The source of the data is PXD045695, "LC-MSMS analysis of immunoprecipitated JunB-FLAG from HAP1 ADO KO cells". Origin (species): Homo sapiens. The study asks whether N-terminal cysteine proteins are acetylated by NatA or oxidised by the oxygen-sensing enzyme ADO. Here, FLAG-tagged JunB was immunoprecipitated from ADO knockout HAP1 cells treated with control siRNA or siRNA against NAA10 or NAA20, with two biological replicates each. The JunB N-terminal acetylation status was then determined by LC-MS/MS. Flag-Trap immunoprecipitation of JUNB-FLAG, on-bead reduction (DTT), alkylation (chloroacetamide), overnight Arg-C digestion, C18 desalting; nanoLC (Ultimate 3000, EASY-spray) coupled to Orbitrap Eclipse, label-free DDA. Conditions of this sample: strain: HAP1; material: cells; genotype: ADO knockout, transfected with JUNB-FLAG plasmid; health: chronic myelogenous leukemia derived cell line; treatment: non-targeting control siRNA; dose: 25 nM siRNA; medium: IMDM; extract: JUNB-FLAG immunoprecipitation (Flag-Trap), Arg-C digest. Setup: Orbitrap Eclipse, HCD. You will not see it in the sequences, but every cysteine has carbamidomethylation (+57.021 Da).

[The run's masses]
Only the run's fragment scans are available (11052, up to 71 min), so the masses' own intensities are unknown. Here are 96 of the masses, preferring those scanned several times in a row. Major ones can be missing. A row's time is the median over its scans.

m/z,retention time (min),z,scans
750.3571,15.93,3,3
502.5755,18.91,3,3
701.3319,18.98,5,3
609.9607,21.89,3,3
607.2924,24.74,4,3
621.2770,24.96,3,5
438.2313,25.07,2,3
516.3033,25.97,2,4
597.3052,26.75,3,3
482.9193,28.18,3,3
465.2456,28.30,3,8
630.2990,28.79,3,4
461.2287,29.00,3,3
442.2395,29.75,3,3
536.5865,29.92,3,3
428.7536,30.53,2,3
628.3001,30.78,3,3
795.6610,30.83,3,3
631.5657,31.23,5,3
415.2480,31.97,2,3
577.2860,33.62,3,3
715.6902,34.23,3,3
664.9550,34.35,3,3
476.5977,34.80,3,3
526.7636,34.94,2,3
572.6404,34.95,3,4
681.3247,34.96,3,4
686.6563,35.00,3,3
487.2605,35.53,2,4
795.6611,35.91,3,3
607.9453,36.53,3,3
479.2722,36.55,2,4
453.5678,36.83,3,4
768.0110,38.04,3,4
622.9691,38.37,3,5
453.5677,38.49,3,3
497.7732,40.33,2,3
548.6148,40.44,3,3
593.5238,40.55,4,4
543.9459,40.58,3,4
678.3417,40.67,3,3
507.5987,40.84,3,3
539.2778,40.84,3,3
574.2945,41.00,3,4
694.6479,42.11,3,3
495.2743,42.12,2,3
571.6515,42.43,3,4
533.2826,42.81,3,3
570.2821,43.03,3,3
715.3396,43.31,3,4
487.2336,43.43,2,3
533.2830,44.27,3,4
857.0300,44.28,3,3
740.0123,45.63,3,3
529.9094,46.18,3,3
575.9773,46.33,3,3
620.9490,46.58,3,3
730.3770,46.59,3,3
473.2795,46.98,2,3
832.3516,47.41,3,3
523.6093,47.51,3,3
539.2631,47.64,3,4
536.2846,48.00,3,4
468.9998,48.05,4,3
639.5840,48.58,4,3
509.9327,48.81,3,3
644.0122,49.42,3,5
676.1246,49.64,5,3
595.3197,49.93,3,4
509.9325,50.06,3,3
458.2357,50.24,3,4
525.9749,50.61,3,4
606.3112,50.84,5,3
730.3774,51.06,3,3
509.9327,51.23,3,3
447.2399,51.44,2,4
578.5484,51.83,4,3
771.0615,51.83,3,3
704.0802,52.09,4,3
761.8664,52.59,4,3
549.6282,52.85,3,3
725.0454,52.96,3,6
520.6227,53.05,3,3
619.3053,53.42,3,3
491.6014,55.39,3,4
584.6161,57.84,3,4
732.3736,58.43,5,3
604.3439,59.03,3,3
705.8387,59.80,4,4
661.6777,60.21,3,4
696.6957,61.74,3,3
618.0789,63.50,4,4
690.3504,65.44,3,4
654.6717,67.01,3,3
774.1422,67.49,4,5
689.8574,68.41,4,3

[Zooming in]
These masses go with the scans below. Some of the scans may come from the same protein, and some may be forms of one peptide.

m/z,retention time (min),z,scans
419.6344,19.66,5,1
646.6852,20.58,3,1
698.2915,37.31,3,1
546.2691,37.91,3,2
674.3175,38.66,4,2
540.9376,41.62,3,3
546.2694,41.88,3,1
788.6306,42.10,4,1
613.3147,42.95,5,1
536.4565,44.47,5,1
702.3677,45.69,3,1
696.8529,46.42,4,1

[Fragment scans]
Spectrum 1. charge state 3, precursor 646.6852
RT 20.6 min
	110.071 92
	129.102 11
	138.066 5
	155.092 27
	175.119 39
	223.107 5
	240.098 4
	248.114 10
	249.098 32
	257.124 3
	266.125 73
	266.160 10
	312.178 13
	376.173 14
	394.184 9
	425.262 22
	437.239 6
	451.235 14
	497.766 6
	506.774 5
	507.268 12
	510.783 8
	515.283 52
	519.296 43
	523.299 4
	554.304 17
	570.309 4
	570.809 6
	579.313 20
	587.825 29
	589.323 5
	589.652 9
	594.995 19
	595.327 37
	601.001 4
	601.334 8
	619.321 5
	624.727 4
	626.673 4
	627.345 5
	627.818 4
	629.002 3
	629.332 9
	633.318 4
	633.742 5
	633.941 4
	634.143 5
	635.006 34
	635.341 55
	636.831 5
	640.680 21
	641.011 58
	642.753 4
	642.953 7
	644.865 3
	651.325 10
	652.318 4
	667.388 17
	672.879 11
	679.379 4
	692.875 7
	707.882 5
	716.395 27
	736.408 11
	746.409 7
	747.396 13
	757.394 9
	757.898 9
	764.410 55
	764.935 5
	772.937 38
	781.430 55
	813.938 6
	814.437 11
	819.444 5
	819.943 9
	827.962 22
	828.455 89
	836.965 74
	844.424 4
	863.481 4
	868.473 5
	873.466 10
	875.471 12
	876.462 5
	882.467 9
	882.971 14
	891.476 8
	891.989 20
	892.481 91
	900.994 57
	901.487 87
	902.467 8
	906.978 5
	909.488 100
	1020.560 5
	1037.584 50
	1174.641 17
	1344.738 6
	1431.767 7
Proposed sequence: HQQLSGLHKQNLEIHR
Probability: 0.99
Peak labels: H immonium = 110.071; y1 = 175.119; b2-H2O = 248.114; b2-NH3 = 249.098; int(QQ) = 257.124; b2 = 266.125; int(HK) = 266.160; y2 = 312.178; b3-H2O = 376.173; b3 = 394.184; y3 = 425.262; b8²⁺ = 451.235; b9-NH3²⁺ = 506.774; b4 = 507.268; y8-NH3²⁺ = 510.783; b9²⁺ = 515.283; y8²⁺ = 519.296; y4 = 554.304; b10-H2O²⁺ = 570.309; b10²⁺ = 579.313; y9²⁺ = 587.825; y15³⁺ = 601.001; y15³⁺ iso1 = 601.334; b11-NH3²⁺ = 627.818; precursor-H2O³⁺ = 640.680; precursor-NH3³⁺ = 641.011; b6 = 651.325; y5 = 667.388; y11²⁺ = 672.879; b12²⁺ = 692.875; y12-NH3²⁺ = 707.882; y12²⁺ = 716.395; a7 = 736.408; b13²⁺ = 757.394; b13²⁺ iso1 = 757.898; b7 = 764.410; y13²⁺ = 772.937; y6 = 781.430; b14²⁺ = 813.938; b14²⁺ iso1 = 814.437; y14-H2O²⁺ = 827.962; y14-NH3²⁺ = 828.455; y14²⁺ = 836.965; b15-H2O²⁺ = 873.466; b15²⁺ = 882.467; b15²⁺ iso1 = 882.971; y7-H2O = 891.476; y15-H2O²⁺ = 891.989; y15²⁺ = 900.994; y15²⁺ iso1 = 901.487; y7 = 909.488; y8-NH3 = 1020.560; y8 = 1037.584; y9 = 1174.641; y11 = 1344.738

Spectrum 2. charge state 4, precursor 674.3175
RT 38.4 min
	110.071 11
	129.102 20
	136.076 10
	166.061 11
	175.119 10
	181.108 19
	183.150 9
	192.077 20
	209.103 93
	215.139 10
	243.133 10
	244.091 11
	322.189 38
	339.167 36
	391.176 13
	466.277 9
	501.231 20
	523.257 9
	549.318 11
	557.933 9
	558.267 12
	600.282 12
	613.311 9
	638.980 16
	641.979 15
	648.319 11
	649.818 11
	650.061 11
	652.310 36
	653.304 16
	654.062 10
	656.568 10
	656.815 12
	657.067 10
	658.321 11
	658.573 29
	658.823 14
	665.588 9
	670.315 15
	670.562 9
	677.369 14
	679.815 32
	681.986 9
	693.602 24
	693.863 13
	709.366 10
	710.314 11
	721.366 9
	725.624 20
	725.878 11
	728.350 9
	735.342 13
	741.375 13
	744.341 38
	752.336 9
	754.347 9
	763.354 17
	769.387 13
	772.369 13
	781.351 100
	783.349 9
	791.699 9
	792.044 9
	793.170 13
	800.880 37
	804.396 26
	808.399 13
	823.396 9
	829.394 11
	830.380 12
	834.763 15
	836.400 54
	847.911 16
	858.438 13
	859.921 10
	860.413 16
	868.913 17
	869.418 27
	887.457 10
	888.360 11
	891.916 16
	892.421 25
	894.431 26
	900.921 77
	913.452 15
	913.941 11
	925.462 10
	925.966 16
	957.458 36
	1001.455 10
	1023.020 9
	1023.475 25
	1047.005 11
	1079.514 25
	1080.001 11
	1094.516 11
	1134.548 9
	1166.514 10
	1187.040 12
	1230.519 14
Proposed sequence: AHLSENELEALEKNDMEQM[+15.9949]KYR
Probability: 0.98
Peak labels: H immonium = 110.071; Y immonium = 136.076; y1 = 175.119; a2 = 181.108; b2 = 209.103; int(EL-CO) = 215.139; int(EL) = 243.133; int(EN) = 244.091; b3 = 322.189; b7²⁺ = 391.176; y3 = 466.277; y7²⁺ = 501.231; y4-CH4SO = 549.318; y13³⁺ = 557.933; y13³⁺ iso1 = 558.267; y4 = 613.311; b6 = 652.310; precursor-CH4SO⁴⁺ = 658.321; precursor-CH4SO⁴⁺ iso1 = 658.573; precursor-CH4SO⁴⁺ iso2 = 658.823; y5-CH4SO = 677.369; y10²⁺ = 679.815; y11-H2O²⁺ = 735.342; y5 = 741.375; y11²⁺ = 744.341; b7 = 781.351; y19³⁺ = 791.699; y12²⁺ = 800.880; y13-CH4SO²⁺ = 804.396; y20³⁺ = 829.394; y13²⁺ = 836.400; y14-CH4SO²⁺ = 868.913; y14-CH4SO²⁺ iso1 = 869.418; y14-H2O²⁺ = 891.916; y14-H2O²⁺ iso1 = 892.421; b8 = 894.431; y14²⁺ = 900.921; y15-CH4SO²⁺ = 925.462; y15-CH4SO²⁺ iso1 = 925.966; y15²⁺ = 957.458; y7 = 1001.455; b9 = 1023.475; b10 = 1094.516; y19²⁺ = 1187.040; y9 = 1230.519

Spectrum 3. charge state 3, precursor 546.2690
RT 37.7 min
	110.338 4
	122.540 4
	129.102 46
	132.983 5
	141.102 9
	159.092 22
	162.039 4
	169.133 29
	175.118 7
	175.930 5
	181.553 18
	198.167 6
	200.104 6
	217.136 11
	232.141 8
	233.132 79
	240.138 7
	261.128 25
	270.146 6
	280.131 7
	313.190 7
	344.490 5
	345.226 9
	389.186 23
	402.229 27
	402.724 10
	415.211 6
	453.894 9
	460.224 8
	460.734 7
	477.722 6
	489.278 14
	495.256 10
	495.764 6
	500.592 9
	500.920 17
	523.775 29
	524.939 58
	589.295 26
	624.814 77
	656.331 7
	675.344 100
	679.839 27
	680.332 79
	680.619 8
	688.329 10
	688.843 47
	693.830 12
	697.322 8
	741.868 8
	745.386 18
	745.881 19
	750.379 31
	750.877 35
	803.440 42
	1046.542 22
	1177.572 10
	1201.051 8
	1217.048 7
Proposed sequence: M[+15.9949]LQAMGWKEGSGLGR
Probability: 0.99
Peak labels: W immonium = 159.092; y1 = 175.118; int(QA) = 200.104; y2 = 232.141; a2 = 233.132; b2 = 261.128; int(LQA) = 313.190; y3 = 345.226; b3 = 389.186; b4 = 460.224; y5 = 489.278; y10²⁺ = 523.775; precursor-CH4SO³⁺ = 524.939; y11²⁺ = 589.295; y12²⁺ = 624.814; y7 = 675.344; y13-H2O²⁺ = 679.839; y13-NH3²⁺ = 680.332; y13²⁺ = 688.843; y14²⁺ = 745.386; y8 = 803.440; y10 = 1046.542; y11 = 1177.572

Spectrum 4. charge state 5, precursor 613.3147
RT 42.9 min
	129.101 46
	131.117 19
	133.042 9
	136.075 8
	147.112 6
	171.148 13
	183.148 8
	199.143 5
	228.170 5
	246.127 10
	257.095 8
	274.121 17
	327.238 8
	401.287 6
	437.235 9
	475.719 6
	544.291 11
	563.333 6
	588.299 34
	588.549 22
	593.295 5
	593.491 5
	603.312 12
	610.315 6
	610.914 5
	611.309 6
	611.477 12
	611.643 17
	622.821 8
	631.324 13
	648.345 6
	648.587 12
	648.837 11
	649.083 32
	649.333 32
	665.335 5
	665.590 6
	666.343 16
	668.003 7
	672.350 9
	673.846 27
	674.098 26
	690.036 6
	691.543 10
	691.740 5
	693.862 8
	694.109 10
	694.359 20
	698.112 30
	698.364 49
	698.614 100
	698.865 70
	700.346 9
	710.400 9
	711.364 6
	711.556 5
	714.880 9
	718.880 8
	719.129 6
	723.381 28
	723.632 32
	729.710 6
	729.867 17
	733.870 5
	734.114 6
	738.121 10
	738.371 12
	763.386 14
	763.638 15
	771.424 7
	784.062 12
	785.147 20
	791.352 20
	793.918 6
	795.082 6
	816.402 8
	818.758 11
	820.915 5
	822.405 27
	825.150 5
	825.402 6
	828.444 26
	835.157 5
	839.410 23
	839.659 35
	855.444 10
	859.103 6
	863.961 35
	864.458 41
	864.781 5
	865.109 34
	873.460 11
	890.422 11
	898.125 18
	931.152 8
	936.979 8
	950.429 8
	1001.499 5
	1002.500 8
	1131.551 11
Proposed sequence: LCPTHADSLNNLANIKREQGNIEEAVR
Probability: 0.90
Peak labels: C(cam) immonium = 133.042; a2 = 246.127; b2 = 274.121; b16³⁺ = 588.299; y5 = 603.312; y18³⁺ = 690.036; y12²⁺ = 714.880; y13²⁺ = 771.424; y21³⁺ = 795.082; y22³⁺ = 818.758; y14²⁺ = 828.444; y15-NH3²⁺ = 855.444; y15²⁺ = 863.961; y23³⁺ = 864.458; y24³⁺ = 898.125

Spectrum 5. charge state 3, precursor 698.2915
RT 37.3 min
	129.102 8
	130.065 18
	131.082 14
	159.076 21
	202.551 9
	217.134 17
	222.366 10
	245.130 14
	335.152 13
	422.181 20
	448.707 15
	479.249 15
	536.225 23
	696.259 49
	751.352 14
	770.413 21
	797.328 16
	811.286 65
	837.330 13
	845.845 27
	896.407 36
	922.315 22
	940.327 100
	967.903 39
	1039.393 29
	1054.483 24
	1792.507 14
Proposed sequence: GTPFPHGSSWVEDCNSCR
Probability: 0.99
Peak labels: a2 = 131.082; b2 = 159.076; int(PF-CO) = 217.134; int(PF) = 245.130; y2 = 335.152; y3 = 422.181; y4 = 536.225; y5 = 696.259; y13²⁺ = 797.328; y6 = 811.286; y14-NH3²⁺ = 837.330; y14²⁺ = 845.845; y7-H2O = 922.315; y7 = 940.327; y16²⁺ = 967.903; y8 = 1039.393; b10 = 1054.483

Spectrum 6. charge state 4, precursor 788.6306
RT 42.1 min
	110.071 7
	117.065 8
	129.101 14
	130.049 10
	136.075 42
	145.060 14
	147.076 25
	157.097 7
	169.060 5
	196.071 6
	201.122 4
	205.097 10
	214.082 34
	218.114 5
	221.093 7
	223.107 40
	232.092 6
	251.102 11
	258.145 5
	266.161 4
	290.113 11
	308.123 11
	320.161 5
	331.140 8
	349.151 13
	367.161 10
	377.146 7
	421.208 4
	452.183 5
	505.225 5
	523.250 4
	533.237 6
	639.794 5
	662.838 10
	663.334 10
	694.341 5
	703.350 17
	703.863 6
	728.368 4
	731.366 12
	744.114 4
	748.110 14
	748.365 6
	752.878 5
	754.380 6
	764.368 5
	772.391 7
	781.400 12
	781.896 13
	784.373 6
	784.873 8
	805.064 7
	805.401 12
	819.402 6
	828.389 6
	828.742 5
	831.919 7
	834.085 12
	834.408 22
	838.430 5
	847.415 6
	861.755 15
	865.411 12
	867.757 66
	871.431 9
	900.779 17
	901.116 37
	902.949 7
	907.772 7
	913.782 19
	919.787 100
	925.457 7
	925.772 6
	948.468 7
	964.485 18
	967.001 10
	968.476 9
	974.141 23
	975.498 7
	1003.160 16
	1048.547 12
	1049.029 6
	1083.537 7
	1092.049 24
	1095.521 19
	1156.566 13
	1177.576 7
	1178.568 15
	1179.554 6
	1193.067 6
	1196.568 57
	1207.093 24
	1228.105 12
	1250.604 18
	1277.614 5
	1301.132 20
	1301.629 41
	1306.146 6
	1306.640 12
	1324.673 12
Proposed sequence: GSSYGVTSTESYKETLHKTMVTRFNEAQ
Probability: 0.99
Peak labels: H immonium = 110.071; a2 = 117.065; int(GV-CO) = 129.101; y1-NH3 = 130.049; Y immonium = 136.075; b2 = 145.060; y1 = 147.076; int(GV) = 157.097; int(VT) = 201.122; b3-H2O = 214.082; y2 = 218.114; int(YG) = 221.093; int(SY-CO) = 223.107; b3 = 232.092; int(SY) = 251.102; int(KE) = 258.145; int(HK) = 266.161; int(SYG-H2O) = 290.113; int(SYG) = 308.123; int(YGV) = 320.161; b4-H2O = 377.146; int(YKE) = 421.208; b5 = 452.183; b6-H2O = 533.237; y11²⁺ = 662.838; y18³⁺ = 728.368; y12²⁺ = 731.366; y6 = 764.368; precursor-NH3⁴⁺ = 784.373; y20³⁺ = 805.064; y20³⁺ iso1 = 805.401; y21³⁺ = 834.085; y14²⁺ = 838.430; y7-H2O = 847.415; y7 = 865.411; y22³⁺ = 867.757; y23³⁺ = 900.779; y23³⁺ iso1 = 901.116; y15²⁺ = 902.949; y24³⁺ = 919.787; y8 = 964.485; y16²⁺ = 967.001; y25³⁺ = 974.141; y26³⁺ = 1003.160; y17²⁺ = 1048.547; y18-NH3²⁺ = 1083.537; y18²⁺ = 1092.049; y9 = 1095.521; y19²⁺ = 1156.566; y10-H2O = 1178.568; y10-NH3 = 1179.554; y10 = 1196.568; y20²⁺ = 1207.093; y21²⁺ = 1250.604; y22²⁺ = 1301.132; y22²⁺ iso1 = 1301.629; y11-H2O = 1306.640; y11 = 1324.673

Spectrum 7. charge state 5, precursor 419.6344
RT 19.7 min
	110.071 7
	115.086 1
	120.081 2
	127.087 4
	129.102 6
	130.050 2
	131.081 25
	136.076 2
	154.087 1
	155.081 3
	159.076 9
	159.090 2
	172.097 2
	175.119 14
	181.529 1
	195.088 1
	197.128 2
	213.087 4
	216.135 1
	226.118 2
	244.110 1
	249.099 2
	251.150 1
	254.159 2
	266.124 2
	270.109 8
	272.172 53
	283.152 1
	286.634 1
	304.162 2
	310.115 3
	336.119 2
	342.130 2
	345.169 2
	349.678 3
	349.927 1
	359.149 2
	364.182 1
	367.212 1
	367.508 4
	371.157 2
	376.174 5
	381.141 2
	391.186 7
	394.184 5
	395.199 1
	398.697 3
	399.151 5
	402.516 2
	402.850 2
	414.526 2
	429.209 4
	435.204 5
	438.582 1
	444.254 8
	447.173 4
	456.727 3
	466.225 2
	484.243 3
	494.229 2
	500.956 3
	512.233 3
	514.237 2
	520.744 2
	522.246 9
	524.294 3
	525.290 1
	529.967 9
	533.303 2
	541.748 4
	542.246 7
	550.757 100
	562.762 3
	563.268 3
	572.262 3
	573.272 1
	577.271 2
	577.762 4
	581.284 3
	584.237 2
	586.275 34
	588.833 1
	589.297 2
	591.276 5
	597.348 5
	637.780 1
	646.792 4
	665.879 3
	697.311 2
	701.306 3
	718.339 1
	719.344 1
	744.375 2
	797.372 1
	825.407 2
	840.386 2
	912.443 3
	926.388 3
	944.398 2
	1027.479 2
Against scan 1, the neutral mass is about 156.10 Da heavier. Shared peaks include that scan's b2, b3 and y1. Shifted by that mass, divided by the ion's charge: that scan's y8²⁺ to 597.348 (y9²⁺ here), y9²⁺ to 665.879 (y10²⁺ here).
Proposed sequence: HQQLSGLHKQNLEIHRR
Probability: 0.90
Peak labels: H immonium = 110.071; y1 = 175.119; b2-NH3 = 249.099; b2 = 266.124; b3-H2O = 376.174; b3 = 394.184; y10³⁺ = 444.254; y12³⁺ = 500.956; y8-H2O²⁺ = 524.294; y13³⁺ = 529.967; y8²⁺ = 533.303; b5-NH3 = 577.271; y9-NH3²⁺ = 588.833; y9²⁺ = 597.348; y10²⁺ = 665.879

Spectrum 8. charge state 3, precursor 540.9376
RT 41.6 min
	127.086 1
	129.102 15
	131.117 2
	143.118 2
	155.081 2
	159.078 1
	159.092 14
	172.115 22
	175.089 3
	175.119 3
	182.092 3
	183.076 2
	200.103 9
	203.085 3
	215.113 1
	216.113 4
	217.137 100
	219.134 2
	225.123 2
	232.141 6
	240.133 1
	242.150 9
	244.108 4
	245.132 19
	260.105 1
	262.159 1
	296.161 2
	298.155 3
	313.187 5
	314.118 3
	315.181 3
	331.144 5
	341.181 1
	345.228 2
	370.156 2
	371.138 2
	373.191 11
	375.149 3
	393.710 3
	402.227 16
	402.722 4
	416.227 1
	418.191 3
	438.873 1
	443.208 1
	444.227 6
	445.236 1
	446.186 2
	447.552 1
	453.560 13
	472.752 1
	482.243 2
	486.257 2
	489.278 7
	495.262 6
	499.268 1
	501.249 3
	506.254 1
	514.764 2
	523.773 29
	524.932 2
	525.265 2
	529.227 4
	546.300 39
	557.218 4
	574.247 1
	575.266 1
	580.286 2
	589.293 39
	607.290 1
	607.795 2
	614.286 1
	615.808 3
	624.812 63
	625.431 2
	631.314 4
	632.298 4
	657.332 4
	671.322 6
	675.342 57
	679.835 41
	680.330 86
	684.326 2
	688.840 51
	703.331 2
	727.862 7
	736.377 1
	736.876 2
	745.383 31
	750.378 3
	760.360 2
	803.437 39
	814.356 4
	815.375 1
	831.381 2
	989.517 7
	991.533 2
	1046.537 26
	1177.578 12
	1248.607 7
Against scan 3, the neutral mass is about 15.99 Da lighter. Shared peaks include scan 3's y8, y10, y10²⁺, y11, y11²⁺, y12²⁺, y13²⁺ and y14²⁺. Moved by the same mass: scan 3's b2 to 245.132, b3 to 373.191, b4 to 444.227.
Proposed sequence: MLQAMGWKEGSGLGR
Probability: 0.99
Peak labels: W immonium = 159.092; int(AM-CO) = 175.089; y1 = 175.119; int(QA) = 200.103; int(AM) = 203.085; y2-NH3 = 215.113; int(GW-CO) = 216.113; a2 = 217.137; y2 = 232.141; int(LQ) = 242.150; int(GW) = 244.108; b2 = 245.132; int(AMG) = 260.105; int(LQA) = 313.187; int(WK) = 315.181; int(QAM) = 331.144; y3 = 345.228; b3 = 373.191; int(MGW) = 375.149; y8-NH3²⁺ = 393.710; y8²⁺ = 402.227; b4 = 444.227; int(AMGW) = 446.186; y9-H2O²⁺ = 486.257; y5 = 489.278; y9²⁺ = 495.262; int(GWKE) = 501.249; y10-H2O²⁺ = 514.764; y10²⁺ = 523.773; y6 = 546.300; b5 = 575.266; y11-H2O²⁺ = 580.286; y11²⁺ = 589.293; y12-H2O²⁺ = 615.808; y12²⁺ = 624.812; y7-H2O = 657.332; y7 = 675.342; y13-H2O²⁺ = 679.835; y13-NH3²⁺ = 680.330; y13²⁺ = 688.840; y14-H2O²⁺ = 736.377; y14-NH3²⁺ = 736.876; y14²⁺ = 745.383; y8 = 803.437; y9 = 989.517; y10 = 1046.537; y11 = 1177.578; y12 = 1248.607

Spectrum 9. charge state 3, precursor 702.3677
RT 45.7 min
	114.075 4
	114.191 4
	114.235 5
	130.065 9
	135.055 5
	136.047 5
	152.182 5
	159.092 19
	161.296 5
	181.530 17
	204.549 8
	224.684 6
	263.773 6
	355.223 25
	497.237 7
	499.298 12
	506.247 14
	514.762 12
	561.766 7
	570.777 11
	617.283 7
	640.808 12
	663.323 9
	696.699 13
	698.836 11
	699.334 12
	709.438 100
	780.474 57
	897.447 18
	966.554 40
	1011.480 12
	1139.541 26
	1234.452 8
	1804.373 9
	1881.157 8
Proposed sequence: LPREESANNQWAPLNPIR
Probability: 0.90
Peak labels: W immonium = 159.092; y6²⁺ = 355.223; b9-H2O²⁺ = 497.237; y4 = 499.298; b9²⁺ = 506.247; b10-NH3²⁺ = 561.766; b11²⁺ = 663.323; precursor-NH3³⁺ = 696.699; b12²⁺ = 698.836; b12²⁺ iso1 = 699.334; y6 = 709.438; y7 = 780.474; b8 = 897.447; y8 = 966.554; b9 = 1011.480; b10 = 1139.541

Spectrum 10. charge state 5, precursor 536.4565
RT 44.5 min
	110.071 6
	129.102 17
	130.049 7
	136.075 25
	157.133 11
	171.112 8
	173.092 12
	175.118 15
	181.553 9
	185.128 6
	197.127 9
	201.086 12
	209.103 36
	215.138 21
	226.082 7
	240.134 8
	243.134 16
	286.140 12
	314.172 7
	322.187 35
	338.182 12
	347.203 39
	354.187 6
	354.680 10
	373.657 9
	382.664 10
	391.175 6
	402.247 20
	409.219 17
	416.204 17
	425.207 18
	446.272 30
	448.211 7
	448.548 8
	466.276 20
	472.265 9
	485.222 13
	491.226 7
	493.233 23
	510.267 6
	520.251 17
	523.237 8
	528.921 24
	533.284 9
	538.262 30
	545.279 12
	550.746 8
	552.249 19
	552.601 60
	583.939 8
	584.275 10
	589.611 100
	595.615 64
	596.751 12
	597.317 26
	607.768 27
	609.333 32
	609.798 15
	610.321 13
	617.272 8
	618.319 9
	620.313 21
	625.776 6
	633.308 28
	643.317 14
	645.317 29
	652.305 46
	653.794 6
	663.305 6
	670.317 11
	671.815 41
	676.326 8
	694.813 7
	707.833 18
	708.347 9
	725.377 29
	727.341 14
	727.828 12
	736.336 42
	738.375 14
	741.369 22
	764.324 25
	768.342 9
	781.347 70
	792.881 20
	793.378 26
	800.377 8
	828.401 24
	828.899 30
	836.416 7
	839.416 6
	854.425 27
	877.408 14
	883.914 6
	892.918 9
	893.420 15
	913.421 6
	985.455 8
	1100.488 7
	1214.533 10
Relative to scan 2, the neutral mass is about 15.99 Da lighter. The peaks in common include scan 2's b2, b3, b6, b7, b7²⁺, y1 and y3. Shifted by that mass, divided by the ion's charge: that scan's y4 to 597.317, y5 to 725.377, y7 to 985.455, y7²⁺ to 493.233, y9 to 1214.533.
Proposed sequence: AHLSENELEALEKNDMEQMKYR
Probability: 0.99
Peak labels: H immonium = 110.071; Y immonium = 136.075; int(AL-CO) = 157.133; int(EA-CO) = 173.092; y1 = 175.118; int(AL) = 185.128; int(EA) = 201.086; b2 = 209.103; int(EL-CO) = 215.138; int(EL) = 243.134; int(LEA) = 314.172; b3 = 322.187; y2 = 338.182; y5-NH3²⁺ = 354.680; b7-NH3²⁺ = 382.664; b7²⁺ = 391.175; b4 = 409.219; y10³⁺ = 448.211; y10³⁺ iso1 = 448.548; y3 = 466.276; y11³⁺ = 491.226; y7²⁺ = 493.233; a5 = 510.267; b5-H2O = 520.251; y12³⁺ = 528.921; b5 = 538.262; y8²⁺ = 550.746; y13³⁺ = 552.601; y14³⁺ = 595.615; y4 = 597.317; y9²⁺ = 607.768; y15³⁺ = 633.308; b6 = 652.305; y10-NH3²⁺ = 663.305; precursor⁴⁺ = 670.317; y10²⁺ = 671.815; y16³⁺ = 676.326; y5-NH3 = 708.347; y5 = 725.377; y11-NH3²⁺ = 727.828; y11²⁺ = 736.336; b7-NH3 = 764.324; b7 = 781.347; y12²⁺ = 792.881; y12²⁺ iso1 = 793.378; y13²⁺ = 828.401; y13²⁺ iso1 = 828.899; y6-H2O = 836.416; y6 = 854.425; b8-NH3 = 877.408; y14-H2O²⁺ = 883.914; y14²⁺ = 892.918; precursor³⁺ = 893.420; y7 = 985.455; y8 = 1100.488; y9 = 1214.533

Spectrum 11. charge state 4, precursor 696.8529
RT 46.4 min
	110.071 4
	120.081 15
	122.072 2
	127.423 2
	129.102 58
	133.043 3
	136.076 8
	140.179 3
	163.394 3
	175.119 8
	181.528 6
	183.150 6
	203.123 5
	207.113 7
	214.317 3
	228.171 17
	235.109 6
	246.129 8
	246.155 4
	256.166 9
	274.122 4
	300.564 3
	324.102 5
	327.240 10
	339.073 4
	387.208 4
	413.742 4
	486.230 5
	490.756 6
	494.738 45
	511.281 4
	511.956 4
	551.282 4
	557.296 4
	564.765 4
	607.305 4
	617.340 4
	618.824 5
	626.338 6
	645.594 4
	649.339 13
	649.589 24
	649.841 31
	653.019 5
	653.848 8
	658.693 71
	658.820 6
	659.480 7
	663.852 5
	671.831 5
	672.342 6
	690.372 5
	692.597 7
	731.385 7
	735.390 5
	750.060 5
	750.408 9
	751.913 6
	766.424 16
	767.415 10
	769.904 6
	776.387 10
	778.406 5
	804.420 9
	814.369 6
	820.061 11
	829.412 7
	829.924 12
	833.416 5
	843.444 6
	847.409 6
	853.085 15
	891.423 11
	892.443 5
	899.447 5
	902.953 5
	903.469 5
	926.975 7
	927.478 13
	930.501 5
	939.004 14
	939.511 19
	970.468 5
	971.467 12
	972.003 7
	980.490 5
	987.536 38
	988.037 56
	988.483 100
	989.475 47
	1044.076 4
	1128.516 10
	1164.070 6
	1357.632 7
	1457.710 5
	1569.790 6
Proposed sequence: VKVMAEANHFIDLSQIPCNGKAADR
Probability: 0.99
Peak labels: H immonium = 110.071; F immonium = 120.081; C(cam) immonium = 133.043; y1 = 175.119; b2 = 228.171; b3 = 327.240; y9-NH3²⁺ = 486.230; b9²⁺ = 490.756; y9²⁺ = 494.738; y10²⁺ = 551.282; y6 = 617.340; y12²⁺ = 658.820; precursor-NH3⁴⁺ = 692.597; y7 = 731.385; y21³⁺ = 776.387; b14²⁺ = 778.406; y22³⁺ = 820.061; y15²⁺ = 829.412; b15-H2O²⁺ = 833.416; b8 = 843.444; y23³⁺ = 853.085; y8 = 891.423; y16²⁺ = 902.953; y9-H2O = 970.468; b9 = 980.490; y21²⁺ = 1164.070

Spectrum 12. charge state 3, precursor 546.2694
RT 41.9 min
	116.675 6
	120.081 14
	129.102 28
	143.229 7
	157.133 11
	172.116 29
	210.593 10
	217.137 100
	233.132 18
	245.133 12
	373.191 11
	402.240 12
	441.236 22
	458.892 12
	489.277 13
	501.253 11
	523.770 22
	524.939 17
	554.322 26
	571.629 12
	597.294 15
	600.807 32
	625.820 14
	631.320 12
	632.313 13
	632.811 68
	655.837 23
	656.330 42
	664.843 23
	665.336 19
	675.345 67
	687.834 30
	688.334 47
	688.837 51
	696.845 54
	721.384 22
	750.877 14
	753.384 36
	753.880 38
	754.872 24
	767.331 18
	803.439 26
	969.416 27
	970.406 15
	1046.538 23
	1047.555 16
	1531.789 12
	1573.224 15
The same precursor as scan 3, but 4 min later. A modification may sit on another residue here, which would move the fragments between the two sites. The peaks in common include scan 3's y5, y7, y8, y10 and y10²⁺.
Proposed sequence: MLQAM[+15.9949]GWKEGSGLGR
Probability: 0.99
Peak labels: a2 = 217.137; b2 = 245.133; b3 = 373.191; y4 = 402.240; y5 = 489.277; y10²⁺ = 523.770; precursor-CH4SO³⁺ = 524.939; y11²⁺ = 597.294; y12-CH4SO²⁺ = 600.807; y12²⁺ = 632.811; y13-CH4SO²⁺ = 664.843; y7 = 675.345; y13-H2O²⁺ = 687.834; y13-NH3²⁺ = 688.334; y13-NH3²⁺ iso1 = 688.837; y13²⁺ = 696.845; y14-CH4SO²⁺ = 721.384; y14²⁺ = 753.384; y14²⁺ iso1 = 753.880; y8 = 803.439; y10 = 1046.538

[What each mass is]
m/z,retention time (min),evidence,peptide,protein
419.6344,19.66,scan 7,HQQLSGLHKQNLEIHRR,RBM10
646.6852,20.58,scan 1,HQQLSGLHKQNLEIHR,RBM10
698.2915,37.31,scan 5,GTPFPHGSSWVEDCNSCR,JAG2
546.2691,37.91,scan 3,M[+15.9949]LQAMGWKEGSGLGR,RBM10
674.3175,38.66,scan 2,AHLSENELEALEKNDMEQM[+15.9949]KYR,RBM10
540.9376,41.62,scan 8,MLQAMGWKEGSGLGR,RBM10
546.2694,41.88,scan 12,MLQAM[+15.9949]GWKEGSGLGR,RBM10
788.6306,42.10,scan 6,GSSYGVTSTESYKETLHKTMVTRFNEAQ,RBM10
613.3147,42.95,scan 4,LCPTHADSLNNLANIKREQGNIEEAVR,OGT
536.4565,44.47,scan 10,AHLSENELEALEKNDMEQMKYR,RBM10
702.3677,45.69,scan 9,LPREESANNQWAPLNPIR,JAG2
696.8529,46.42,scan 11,VKVMAEANHFIDLSQIPCNGKAADR,OGT

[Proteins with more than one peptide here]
- Scans 1, 2, 3, 6, 7, 8, 10 and 12: 5 peptides of RNA-binding protein 10 (RBM10, P98175). These scans cover residues 777-815, 865-879 and 903-930 of its 930 residues.
- Scans 4 and 11: 2 peptides of UDP-N-acetylglucosamine--peptide N-acetylglucosaminyltransferase 110 kDa subunit (OGT, O15294). These scans cover residues 322-348 and 603-627 of its 1046 residues.
- Scans 5 and 9: 2 peptides of Protein jagged-2 (JAG2, Q9Y219). These scans cover residues 876-893 and 1118-1135 of its 1238 residues.